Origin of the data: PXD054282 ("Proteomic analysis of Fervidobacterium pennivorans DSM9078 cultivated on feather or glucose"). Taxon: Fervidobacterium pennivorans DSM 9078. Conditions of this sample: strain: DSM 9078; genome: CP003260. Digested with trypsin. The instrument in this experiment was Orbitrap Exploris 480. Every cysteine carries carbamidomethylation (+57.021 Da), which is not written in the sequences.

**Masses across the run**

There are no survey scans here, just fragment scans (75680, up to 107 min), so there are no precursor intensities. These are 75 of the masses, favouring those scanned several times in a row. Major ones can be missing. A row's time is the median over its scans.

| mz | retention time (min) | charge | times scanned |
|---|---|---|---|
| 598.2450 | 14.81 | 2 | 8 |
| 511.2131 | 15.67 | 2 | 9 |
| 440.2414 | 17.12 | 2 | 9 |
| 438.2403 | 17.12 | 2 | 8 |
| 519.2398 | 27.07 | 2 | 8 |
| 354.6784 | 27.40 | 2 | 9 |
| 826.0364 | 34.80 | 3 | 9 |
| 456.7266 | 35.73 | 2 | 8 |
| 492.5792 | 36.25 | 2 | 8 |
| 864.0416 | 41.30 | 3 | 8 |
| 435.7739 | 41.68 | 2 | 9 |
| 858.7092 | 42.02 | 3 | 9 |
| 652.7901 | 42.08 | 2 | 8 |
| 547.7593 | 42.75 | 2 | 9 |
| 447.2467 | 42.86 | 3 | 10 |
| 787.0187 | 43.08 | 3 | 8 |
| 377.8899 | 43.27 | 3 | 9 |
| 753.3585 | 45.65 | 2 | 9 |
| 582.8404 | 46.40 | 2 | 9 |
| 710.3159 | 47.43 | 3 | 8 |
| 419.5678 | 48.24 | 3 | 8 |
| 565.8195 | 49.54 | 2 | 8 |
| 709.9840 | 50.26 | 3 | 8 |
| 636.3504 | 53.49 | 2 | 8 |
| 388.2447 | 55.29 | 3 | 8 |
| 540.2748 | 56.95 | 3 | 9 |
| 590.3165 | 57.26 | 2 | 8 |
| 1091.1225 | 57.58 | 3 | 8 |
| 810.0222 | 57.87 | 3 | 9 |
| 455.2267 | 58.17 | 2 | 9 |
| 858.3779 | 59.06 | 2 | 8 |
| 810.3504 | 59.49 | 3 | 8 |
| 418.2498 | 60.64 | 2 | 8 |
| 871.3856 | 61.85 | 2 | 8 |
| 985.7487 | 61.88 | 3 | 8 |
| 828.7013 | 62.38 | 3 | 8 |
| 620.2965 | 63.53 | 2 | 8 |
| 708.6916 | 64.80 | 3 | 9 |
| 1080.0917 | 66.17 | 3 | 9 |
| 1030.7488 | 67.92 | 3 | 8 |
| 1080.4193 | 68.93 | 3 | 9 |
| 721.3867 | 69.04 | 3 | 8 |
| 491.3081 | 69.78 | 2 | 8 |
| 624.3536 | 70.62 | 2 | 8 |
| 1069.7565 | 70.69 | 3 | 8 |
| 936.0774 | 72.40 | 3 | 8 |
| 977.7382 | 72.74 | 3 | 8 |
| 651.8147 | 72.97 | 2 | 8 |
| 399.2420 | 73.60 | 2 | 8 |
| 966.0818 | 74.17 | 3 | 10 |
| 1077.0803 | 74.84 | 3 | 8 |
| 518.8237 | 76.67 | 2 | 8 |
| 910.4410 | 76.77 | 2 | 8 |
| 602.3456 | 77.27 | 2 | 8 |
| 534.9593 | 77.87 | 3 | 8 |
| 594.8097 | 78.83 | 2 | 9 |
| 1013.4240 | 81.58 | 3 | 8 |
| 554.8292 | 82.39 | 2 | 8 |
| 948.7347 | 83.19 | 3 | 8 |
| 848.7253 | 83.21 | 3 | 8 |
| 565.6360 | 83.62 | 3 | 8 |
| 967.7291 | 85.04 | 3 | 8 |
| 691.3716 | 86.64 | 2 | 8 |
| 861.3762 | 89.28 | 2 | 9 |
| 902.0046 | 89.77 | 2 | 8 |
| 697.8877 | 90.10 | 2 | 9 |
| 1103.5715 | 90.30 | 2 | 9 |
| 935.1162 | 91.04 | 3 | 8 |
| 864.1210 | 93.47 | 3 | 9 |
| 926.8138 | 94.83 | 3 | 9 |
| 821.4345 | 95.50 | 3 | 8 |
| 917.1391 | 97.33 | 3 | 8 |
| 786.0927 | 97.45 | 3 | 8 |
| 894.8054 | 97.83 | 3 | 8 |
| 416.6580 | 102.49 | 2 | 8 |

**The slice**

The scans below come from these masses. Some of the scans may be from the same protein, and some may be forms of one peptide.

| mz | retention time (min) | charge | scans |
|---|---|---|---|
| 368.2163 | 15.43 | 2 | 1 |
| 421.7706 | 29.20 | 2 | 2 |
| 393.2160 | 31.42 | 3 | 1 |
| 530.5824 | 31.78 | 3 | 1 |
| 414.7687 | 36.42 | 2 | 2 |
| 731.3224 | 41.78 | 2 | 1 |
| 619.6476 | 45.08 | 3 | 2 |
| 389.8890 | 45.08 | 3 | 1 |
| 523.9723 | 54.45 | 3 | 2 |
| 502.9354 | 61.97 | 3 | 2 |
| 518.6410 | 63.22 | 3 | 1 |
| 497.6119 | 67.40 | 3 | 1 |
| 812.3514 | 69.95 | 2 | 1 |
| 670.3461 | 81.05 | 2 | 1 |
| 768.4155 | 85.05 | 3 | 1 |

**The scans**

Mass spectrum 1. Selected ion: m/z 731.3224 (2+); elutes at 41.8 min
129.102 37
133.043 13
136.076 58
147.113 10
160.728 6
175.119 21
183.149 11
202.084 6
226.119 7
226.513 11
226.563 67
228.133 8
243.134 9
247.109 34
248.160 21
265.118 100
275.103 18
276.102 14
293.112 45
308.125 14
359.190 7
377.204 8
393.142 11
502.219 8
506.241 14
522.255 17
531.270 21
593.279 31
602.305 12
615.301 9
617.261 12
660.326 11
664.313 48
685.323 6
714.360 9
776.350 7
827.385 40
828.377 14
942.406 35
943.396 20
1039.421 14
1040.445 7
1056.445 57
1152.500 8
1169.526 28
Interpretation: EYLNDYASEETK
Confidence in the match: 0.99
From: Iron-only hydrogenase maturation protein HydG (Ferpe_0289, H9UA87)
Annotation: 129.10 is y(1)-H2O, 136.08 is immonium Y, 147.11 is y(1), 228.13 is int LN, 248.16 is y(2), 265.12 is a(2), 275.10 is b(2)-H2O, 293.11 is b(2), 359.19 is y(3)-H2O, 377.20 is y(3), 393.14 is int NDY, 506.24 is y(4), 593.28 is y(5), 617.26 is b(5)-H2O, 664.31 is y(6), 827.39 is y(7), 942.41 is y(8), 1039.42 is y(9)-NH3, 1056.45 is y(9), 1152.50 is y(10)-NH3, 1169.53 is y(10)

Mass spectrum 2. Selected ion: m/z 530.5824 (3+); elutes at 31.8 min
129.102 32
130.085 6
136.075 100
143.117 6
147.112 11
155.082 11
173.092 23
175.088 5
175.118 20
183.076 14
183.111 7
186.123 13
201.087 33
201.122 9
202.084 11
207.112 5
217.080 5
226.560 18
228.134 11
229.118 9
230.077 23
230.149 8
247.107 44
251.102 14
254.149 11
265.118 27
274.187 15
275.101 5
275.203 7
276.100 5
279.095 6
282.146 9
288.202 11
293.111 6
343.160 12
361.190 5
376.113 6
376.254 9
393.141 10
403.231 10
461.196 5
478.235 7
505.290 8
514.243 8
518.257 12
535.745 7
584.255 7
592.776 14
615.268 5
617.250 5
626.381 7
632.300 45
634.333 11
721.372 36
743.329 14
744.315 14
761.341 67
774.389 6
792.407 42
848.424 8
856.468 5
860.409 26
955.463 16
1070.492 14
Compared with scan 1, the neutral mass is about 128.10 Da heavier. Shared peaks include scan 1's b(2) and y(1). Shifted by that mass: that scan's y(2) to 376.25 (y(3) here), y(3) to 505.29 (y(4) here), y(4) to 634.33 (y(5) here), y(5) to 721.37 (y(6) here), y(6) to 792.41 (y(7) here).
Interpretation: EYLNDYASEETKK
Confidence in the match: 0.99
From: Iron-only hydrogenase maturation protein HydG (Ferpe_0289, H9UA87)
Annotation: 129.10 is y(1)-H2O, 130.09 is y(1)-NH3, 136.08 is immonium Y, 147.11 is y(1), 265.12 is a(2), 275.10 is b(2)-H2O, 275.20 is y(2), 293.11 is b(2), 343.16 is int LND, 361.19 is y(6)++, 376.25 is y(3), 478.24 is y(8)++, 505.29 is y(4), 535.75 is y(9)++, 584.26 is y(10)-NH3++, 592.78 is y(10)++, 617.25 is b(5)-H2O, 634.33 is y(5), 721.37 is y(6), 774.39 is y(7)-H2O, 792.41 is y(7), 955.46 is y(8), 1070.49 is y(9)

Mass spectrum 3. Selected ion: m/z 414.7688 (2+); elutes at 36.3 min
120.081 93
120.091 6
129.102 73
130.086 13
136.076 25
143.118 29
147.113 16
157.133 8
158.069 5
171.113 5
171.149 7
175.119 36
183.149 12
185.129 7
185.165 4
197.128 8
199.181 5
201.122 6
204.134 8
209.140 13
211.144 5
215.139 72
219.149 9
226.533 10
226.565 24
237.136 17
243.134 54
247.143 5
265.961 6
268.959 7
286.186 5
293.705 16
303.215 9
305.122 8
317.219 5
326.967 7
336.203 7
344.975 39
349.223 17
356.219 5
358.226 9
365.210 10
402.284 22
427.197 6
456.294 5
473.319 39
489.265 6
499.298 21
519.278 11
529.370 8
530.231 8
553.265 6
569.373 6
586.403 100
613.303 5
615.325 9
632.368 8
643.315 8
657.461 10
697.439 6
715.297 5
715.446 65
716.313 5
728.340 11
Interpretation: IEIIGKR
Confidence in the match: 0.70
From: Uncharacterized protein (ENU12_08235, A0A7V4CPA4), if the peptide is right
Annotation: 143.12 is int IG-CO, 171.11 is int IG, 175.12 is y(1), 215.14 is a(2), 243.13 is b(2), 286.19 is y(2)-NH3, 293.71 is y(5)++, 303.22 is y(2), 349.22 is y(6)-H2O++, 356.22 is b(3), 358.23 is y(6)++, 456.29 is y(4)-NH3, 473.32 is y(4), 569.37 is y(5)-NH3, 586.40 is y(5), 697.44 is y(6)-H2O, 715.45 is y(6)

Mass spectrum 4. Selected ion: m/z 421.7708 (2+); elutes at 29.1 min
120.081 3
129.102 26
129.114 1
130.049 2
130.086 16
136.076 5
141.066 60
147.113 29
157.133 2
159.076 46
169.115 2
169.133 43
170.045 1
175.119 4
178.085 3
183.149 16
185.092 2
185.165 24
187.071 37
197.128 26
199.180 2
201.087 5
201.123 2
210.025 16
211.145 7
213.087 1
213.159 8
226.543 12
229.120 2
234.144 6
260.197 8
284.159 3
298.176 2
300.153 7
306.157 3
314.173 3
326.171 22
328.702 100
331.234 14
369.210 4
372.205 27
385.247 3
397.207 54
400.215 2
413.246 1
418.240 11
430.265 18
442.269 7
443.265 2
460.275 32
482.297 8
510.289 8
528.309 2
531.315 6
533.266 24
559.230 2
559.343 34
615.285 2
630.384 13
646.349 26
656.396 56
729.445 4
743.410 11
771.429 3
Interpretation: IVVTPVSK
Confidence in the match: 0.90
From: Heat-inducible transcription repressor HrcA (hrcA, H9UEI4)
Annotation: 129.10 is y(1)-H2O, 130.09 is y(1)-NH3, 147.11 is y(1), 185.17 is a(2), 213.16 is b(2), 234.14 is y(2), 430.27 is y(4), 531.32 is y(5), 630.38 is y(6), 729.45 is y(7)
Likely also present: ADPVEAIK [z=2] - 187.07 is b(2), 260.20 is y(2), 331.23 is y(3), 460.28 is y(4), 559.34 is y(5), 656.40 is y(6), 771.43 is y(7)

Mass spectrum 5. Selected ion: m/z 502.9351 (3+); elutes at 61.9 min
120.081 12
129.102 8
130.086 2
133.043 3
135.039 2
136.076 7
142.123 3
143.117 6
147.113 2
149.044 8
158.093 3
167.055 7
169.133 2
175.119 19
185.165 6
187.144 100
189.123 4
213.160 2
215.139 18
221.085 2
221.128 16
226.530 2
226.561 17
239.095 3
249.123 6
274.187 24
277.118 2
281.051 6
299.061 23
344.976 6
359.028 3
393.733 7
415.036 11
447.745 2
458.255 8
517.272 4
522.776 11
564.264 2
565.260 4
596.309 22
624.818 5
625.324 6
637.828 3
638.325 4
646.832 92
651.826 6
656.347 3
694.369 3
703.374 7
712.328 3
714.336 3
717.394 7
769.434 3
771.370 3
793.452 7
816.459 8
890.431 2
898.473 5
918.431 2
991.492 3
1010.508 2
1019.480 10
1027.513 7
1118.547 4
Interpretation: TLTFEELRNEVR
Confidence in the match: 0.99
From: Iron-only hydrogenase maturation protein HydG (Ferpe_0289, H9UA87)
Annotation: 120.08 is immonium F, 158.09 is y(1)-NH3, 175.12 is y(1), 187.14 is a(2), 215.14 is b(2), 221.13 is int TF-CO, 249.12 is int TF, 274.19 is y(2), 277.12 is int FE, 393.73 is y(6)++, 458.26 is y(7)++, 517.27 is y(4), 522.78 is y(8)++, 596.31 is y(9)++, 637.83 is y(10)-H2O++, 638.33 is y(10)-NH3++, 646.83 is y(10)++, 656.35 is y(5)-NH3, 694.37 is y(11)-H2O++, 703.37 is y(11)++, 769.43 is y(6)-NH3, 898.47 is y(7)-NH3, 1027.51 is y(8)-NH3

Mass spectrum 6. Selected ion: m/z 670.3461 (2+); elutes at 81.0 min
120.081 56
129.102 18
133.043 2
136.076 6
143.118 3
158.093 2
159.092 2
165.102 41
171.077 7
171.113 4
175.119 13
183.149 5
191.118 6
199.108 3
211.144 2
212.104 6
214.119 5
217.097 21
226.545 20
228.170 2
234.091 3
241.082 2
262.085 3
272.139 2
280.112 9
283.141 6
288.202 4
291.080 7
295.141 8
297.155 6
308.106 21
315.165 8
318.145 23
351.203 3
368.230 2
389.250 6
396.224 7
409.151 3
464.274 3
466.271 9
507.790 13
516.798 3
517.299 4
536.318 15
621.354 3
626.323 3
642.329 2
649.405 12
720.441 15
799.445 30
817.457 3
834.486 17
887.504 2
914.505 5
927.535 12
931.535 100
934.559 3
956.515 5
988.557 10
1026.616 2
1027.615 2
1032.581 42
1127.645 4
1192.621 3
Interpretation: FCTPNALFTLR
Confidence in the match: 0.99
From: Iron-only hydrogenase maturation protein HydG (Ferpe_0289, H9UA87)
Annotation: 120.08 is immonium F, 133.04 is immonium C(cam), 158.09 is y(1)-NH3, 171.11 is int TP-CO, 175.12 is y(1), 199.11 is int TP, 212.10 is int PN, 234.09 is int CT-CO, 262.09 is int CT, 280.11 is a(2), 283.14 is int PNA, 288.20 is y(2), 308.11 is b(2), 389.25 is y(3), 396.22 is int PNAL, 409.15 is b(3), 466.27 is y(8)++, 507.79 is y(9)-H2O++, 516.80 is y(9)++, 517.30 is y(9)++ M+1, 536.32 is y(4), 649.41 is y(5), 720.44 is y(6), 817.46 is y(7)-NH3, 834.49 is y(7), 914.51 is y(8)-NH3, 931.54 is y(8), 1032.58 is y(9), 1192.62 is y(10)

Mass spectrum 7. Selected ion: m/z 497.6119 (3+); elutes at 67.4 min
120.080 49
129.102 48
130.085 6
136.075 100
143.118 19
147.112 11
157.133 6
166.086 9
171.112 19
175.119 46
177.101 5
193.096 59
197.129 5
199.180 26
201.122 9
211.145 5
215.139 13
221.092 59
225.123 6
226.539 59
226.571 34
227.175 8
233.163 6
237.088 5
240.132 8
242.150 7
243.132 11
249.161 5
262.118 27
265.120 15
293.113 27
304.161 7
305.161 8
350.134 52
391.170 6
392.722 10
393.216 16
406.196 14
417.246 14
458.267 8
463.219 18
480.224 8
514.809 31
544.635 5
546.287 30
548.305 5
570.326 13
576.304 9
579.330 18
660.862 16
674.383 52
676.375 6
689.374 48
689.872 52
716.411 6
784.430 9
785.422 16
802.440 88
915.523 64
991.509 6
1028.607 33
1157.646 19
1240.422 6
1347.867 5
Interpretation: LGYELIQKELER
Confidence in the match: 0.99
From: Iron-only hydrogenase maturation protein HydG (Ferpe_0289, H9UA87)
Annotation: 136.08 is immonium Y, 143.12 is a(2), 171.11 is b(2), 175.12 is y(1), 193.10 is int GY-CO, 199.18 is int LI-CO, 215.14 is int EL-CO, 221.09 is int GY, 225.12 is int EL-H2O, 227.18 is int LI, 242.15 is int IQ, 243.13 is int EL, 265.12 is int YE-CO, 293.11 is int YE, 304.16 is y(2), 350.13 is int GYE, 392.72 is y(6)-H2O++, 393.22 is y(6)-NH3++, 406.20 is int YEL, 417.25 is y(3), 458.27 is y(7)++, 463.22 is b(4), 514.81 is y(8)++, 546.29 is y(4), 548.31 is a(5), 570.33 is y(9)-H2O++, 576.30 is b(5), 579.33 is y(9)++, 660.86 is y(10)++, 674.38 is y(5), 784.43 is y(6)-H2O, 785.42 is y(6)-NH3, 802.44 is y(6), 915.52 is y(7), 1028.61 is y(8), 1157.65 is y(9)

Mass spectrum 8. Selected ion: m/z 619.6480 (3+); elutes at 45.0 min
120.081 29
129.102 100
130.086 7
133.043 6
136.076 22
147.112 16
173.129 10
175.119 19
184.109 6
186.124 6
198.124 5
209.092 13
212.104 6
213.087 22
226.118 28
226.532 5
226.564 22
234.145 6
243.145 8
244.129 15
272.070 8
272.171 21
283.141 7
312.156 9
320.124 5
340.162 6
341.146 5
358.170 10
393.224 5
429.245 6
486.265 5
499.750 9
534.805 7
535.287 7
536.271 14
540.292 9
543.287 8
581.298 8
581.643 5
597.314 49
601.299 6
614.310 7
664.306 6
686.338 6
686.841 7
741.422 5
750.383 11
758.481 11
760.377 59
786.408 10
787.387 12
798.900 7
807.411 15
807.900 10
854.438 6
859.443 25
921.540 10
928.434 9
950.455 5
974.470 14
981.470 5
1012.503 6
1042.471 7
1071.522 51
Interpretation: DKNKDGKPDVYGFAFR
Confidence in the match: 0.99
From: Sugar ABC transporter substrate-binding protein (JM64_03595, A0A172T2I4)
Annotation: 120.08 is immonium F, 136.08 is immonium Y, 175.12 is y(1), 186.12 is int GK, 213.09 is int PD, 226.12 is b(2)-H2O, 243.15 is int KN, 244.13 is b(2), 312.16 is int PDV, 340.16 is b(3)-H2O, 341.15 is b(3)-NH3, 358.17 is b(3), 393.22 is y(3), 429.25 is int KDGK, 486.27 is b(4), 499.75 is b(9)++, 536.27 is y(9)++, 540.29 is y(4), 597.31 is y(5), 601.30 is b(5), 686.34 is y(12)++, 686.84 is y(12)++ M+1, 750.38 is y(13)++, 760.38 is y(6), 786.41 is b(7), 798.90 is y(14)-NH3++, 807.41 is y(14)++, 859.44 is y(7), 974.47 is y(8), 981.47 is b(9)-NH3, 1071.52 is y(9)

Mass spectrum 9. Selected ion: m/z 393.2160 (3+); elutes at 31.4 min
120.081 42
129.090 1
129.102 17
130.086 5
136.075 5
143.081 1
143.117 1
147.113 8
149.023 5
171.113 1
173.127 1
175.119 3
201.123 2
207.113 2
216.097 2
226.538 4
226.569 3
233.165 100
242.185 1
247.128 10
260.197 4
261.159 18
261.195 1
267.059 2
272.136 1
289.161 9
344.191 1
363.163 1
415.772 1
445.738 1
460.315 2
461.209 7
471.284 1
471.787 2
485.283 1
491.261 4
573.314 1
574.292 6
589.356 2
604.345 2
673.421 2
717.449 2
Interpretation: KSQFILGDNR
Confidence in the match: 0.99
From: Iron-only hydrogenase maturation protein HydG (Ferpe_0289, H9UA87)
Annotation: 120.08 is immonium F, 175.12 is y(1), 272.14 is y(2)-NH3, 289.16 is y(2), 344.19 is b(3), 363.16 is int SQF, 461.21 is y(4), 491.26 is b(4), 574.29 is y(5), 604.35 is b(5)

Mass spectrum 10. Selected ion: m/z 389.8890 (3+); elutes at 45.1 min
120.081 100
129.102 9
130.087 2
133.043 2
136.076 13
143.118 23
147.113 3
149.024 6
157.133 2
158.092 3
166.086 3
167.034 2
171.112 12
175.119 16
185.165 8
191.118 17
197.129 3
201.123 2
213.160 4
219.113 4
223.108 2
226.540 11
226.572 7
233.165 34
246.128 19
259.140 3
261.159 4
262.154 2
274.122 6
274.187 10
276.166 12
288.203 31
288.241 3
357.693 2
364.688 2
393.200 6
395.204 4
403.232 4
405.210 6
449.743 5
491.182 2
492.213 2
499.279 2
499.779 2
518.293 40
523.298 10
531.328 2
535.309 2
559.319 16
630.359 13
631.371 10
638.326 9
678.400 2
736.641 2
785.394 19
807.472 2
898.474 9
Interpretation: VAVIFDKYGR
Confidence in the match: 0.99
From: Heat-inducible transcription repressor HrcA (hrcA, H9UEI4)
Annotation: 120.08 is immonium F, 136.08 is immonium Y, 143.12 is a(2), 158.09 is y(1)-NH3, 171.11 is b(2), 175.12 is y(1), 185.17 is int VI-CO, 213.16 is int VI, 233.17 is int IF-CO, 261.16 is int IF, 262.15 is y(4)++, 393.20 is y(6)++, 395.20 is y(3), 449.74 is y(7)++, 499.28 is y(8)++, 499.78 is y(8)++ M+1, 523.30 is y(4), 638.33 is y(5), 785.39 is y(6), 898.47 is y(7)

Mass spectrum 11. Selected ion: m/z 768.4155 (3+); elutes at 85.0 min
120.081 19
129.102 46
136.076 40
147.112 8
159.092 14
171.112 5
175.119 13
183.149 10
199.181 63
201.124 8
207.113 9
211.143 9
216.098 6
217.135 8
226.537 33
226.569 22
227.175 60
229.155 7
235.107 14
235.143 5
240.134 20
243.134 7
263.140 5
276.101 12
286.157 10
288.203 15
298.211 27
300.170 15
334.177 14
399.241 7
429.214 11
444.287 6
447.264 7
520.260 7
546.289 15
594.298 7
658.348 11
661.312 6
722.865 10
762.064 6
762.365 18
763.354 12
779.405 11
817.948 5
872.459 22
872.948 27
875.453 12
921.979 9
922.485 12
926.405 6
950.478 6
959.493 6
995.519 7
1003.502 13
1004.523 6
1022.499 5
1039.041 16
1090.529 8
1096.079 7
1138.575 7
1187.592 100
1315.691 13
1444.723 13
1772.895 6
Interpretation: LLAYVWLEKPSQITDEEIR
Confidence in the match: 0.99
From: Micrococcal nuclease-like nuclease (Ferpe_1689, H9UE04)
Annotation: 136.08 is immonium Y, 159.09 is immonium W, 175.12 is y(1), 199.18 is a(2), 207.11 is int AY-CO, 216.10 is int SQ, 227.18 is b(2), 235.11 is int AY, 235.14 is int YV-CO, 243.13 is int LE, 263.14 is int YV, 286.16 is int VW, 288.20 is y(2), 298.21 is b(3), 300.17 is int WL, 334.18 is int AYV, 399.24 is y(3)-H2O, 429.21 is y(7)-H2O++, 546.29 is y(4), 594.30 is y(10)++, 658.35 is y(11)++, 661.31 is y(5), 722.87 is y(12)++, 762.37 is y(6), 779.41 is y(13)++, 872.46 is y(14)++, 875.45 is y(7), 921.98 is y(15)++, 922.49 is y(15)++ M+1, 1003.50 is y(8), 1039.04 is y(17)++, 1090.53 is y(9), 1187.59 is y(10), 1315.69 is y(11), 1444.72 is y(12)

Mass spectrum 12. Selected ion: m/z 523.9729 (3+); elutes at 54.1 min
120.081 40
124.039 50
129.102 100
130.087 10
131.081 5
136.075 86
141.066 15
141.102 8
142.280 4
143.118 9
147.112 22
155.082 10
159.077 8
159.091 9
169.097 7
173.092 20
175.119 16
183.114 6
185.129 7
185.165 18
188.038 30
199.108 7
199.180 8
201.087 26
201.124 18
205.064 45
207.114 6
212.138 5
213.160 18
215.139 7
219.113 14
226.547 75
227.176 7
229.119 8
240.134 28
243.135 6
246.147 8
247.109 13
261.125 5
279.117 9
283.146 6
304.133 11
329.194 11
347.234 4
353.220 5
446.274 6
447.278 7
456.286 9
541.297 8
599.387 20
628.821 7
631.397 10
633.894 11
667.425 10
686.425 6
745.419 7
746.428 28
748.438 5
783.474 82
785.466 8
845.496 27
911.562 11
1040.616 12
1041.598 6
Interpretation: GM[Oxidation]VIIEKPSPLTLR
Confidence in the match: 0.99
From: Heat-inducible transcription repressor HrcA (hrcA, H9UEI4)
Annotation: 141.07 is b(2)-CH4SO, 175.12 is y(1), 205.06 is b(2), 240.13 is b(3)-CH4SO, 304.13 is b(3), 353.22 is b(4)-CH4SO, 447.28 is y(8)-H2O++, 456.29 is y(8)++, 599.39 is y(5), 633.89 is y(11)++, 686.43 is y(6), 748.44 is y(13)-NH3++, 783.47 is y(7), 911.56 is y(8), 1040.62 is y(9)

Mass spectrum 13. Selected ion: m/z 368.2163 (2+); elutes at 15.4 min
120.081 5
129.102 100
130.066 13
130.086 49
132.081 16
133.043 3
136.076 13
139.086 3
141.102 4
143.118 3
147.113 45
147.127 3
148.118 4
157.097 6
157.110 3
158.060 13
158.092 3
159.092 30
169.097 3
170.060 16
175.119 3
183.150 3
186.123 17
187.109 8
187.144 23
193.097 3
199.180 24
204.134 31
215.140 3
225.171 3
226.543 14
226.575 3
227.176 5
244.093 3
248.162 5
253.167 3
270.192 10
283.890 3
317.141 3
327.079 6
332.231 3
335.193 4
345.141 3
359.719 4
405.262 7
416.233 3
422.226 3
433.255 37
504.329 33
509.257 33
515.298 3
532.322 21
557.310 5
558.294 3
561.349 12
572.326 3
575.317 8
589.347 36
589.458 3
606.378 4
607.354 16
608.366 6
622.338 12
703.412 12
Interpretation: LLSSSTK
Confidence in the match: 0.99
From: Heat-inducible transcription repressor HrcA (hrcA, H9UEI4)
Annotation: 129.10 is y(1)-H2O, 130.09 is y(1)-NH3, 147.11 is y(1), 148.12 is y(1) M+1, 199.18 is a(2), 227.18 is b(2), 248.16 is y(2), 335.19 is y(3), 422.23 is y(4), 509.26 is y(5), 622.34 is y(6)

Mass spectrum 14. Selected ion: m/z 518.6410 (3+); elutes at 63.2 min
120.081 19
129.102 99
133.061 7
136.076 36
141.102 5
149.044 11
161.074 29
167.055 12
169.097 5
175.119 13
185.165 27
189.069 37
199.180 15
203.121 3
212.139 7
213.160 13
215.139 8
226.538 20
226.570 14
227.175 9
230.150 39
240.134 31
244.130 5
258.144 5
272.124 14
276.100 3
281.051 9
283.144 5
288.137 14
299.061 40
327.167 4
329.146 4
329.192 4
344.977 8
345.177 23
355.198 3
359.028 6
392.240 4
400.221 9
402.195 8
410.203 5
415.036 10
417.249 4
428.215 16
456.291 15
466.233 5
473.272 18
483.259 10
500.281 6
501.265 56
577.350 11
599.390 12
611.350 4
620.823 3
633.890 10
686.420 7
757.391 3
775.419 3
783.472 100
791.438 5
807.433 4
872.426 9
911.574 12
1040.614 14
Relative to scan 12, this peptide measures about 16.00 Da lighter. The peaks in common include that scan's y(1), y(5), y(6), y(7), y(8), y(8)++, y(9) and y(11)++. Moved by the same mass: that scan's b(2) to 189.07, b(3) to 288.14.
Interpretation: GMVIIEKPSPLTLR
Confidence in the match: 0.99
From: Heat-inducible transcription repressor HrcA (hrcA, H9UEI4)
Annotation: 161.07 is a(2), 175.12 is y(1), 189.07 is b(2), 288.14 is b(3), 355.20 is int EKP, 392.24 is y(7)++, 456.29 is y(8)++, 577.35 is y(10)++, 599.39 is y(5), 633.89 is y(11)++, 686.42 is y(6), 783.47 is y(7), 911.57 is y(8), 1040.61 is y(9)

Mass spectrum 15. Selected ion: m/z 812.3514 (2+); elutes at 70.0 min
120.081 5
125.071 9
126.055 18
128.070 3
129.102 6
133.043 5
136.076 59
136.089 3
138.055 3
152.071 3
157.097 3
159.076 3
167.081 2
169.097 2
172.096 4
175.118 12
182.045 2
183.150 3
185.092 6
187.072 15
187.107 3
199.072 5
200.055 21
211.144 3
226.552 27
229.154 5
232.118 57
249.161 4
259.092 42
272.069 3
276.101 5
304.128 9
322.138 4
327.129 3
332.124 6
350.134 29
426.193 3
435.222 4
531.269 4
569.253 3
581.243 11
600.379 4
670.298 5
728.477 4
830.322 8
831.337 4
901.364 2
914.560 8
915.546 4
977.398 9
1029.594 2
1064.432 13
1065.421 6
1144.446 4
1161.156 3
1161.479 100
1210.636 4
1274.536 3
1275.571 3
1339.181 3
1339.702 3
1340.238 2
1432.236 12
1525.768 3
Interpretation: EGYIPSFCTACYR
Confidence in the match: 0.99
From: Iron-only hydrogenase maturation protein HydG (Ferpe_0289, H9UA87)
Annotation: 120.08 is immonium F, 133.04 is immonium C(cam), 136.08 is immonium Y, 157.10 is int PS-CO, 159.08 is a(2), 167.08 is int PS-H2O, 175.12 is y(1), 183.15 is int IP-CO, 185.09 is int PS, 187.07 is b(2), 211.14 is int IP, 322.14 is a(3), 332.12 is b(3)-H2O, 350.13 is b(3), 569.25 is y(4), 581.24 is y(9)++, 670.30 is y(5), 830.32 is y(6), 977.40 is y(7), 1064.43 is y(8), 1144.45 is y(9)-NH3, 1161.48 is y(9)

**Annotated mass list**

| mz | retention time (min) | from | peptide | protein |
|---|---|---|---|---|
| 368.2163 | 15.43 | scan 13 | LLSSSTK | hrcA |
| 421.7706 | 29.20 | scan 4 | IVVTPVSK | hrcA |
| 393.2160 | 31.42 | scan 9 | KSQFILGDNR | Iron-only hydrogenase maturation protein HydG (H9UA87) |
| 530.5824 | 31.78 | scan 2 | EYLNDYASEETKK | Iron-only hydrogenase maturation protein HydG (H9UA87) |
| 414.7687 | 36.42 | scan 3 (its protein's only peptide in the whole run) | IEIIGKR (uncertain) | Uncharacterized protein (A0A7V4CPA4), if the peptide is right (rests on one peptide) |
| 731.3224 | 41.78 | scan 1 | EYLNDYASEETK | Iron-only hydrogenase maturation protein HydG (H9UA87) |
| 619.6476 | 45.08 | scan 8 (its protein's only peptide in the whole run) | DKNKDGKPDVYGFAFR | Sugar ABC transporter substrate-binding protein (A0A172T2I4) (rests on one peptide) |
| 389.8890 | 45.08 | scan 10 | VAVIFDKYGR | hrcA |
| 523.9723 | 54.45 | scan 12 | GM[Oxidation]VIIEKPSPLTLR | hrcA |
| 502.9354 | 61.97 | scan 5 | TLTFEELRNEVR | Iron-only hydrogenase maturation protein HydG (H9UA87) |
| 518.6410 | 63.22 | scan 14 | GMVIIEKPSPLTLR | hrcA |
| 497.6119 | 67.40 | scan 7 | LGYELIQKELER | Iron-only hydrogenase maturation protein HydG (H9UA87) |
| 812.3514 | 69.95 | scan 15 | EGYIPSFCTACYR | Iron-only hydrogenase maturation protein HydG (H9UA87) |
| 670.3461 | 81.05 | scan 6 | FCTPNALFTLR | Iron-only hydrogenase maturation protein HydG (H9UA87) |
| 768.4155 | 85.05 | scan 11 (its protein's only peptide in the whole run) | LLAYVWLEKPSQITDEEIR | Micrococcal nuclease-like nuclease (H9UE04) (rests on one peptide) |

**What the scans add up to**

- Scans 1, 2, 5, 6, 7, 9 and 15: 7 peptides of Iron-only hydrogenase maturation protein HydG (Ferpe_0289, H9UA87). These scans cover residues 116-127, 358-367, 379-391 and 411-446 of its 469 residues.
- Scans 4, 10, 12, 13 and 14: 4 peptides of Heat-inducible transcription repressor HrcA (hrcA, H9UEI4). These scans cover residues 117-137, 141-148 and 314-323 of its 349 residues.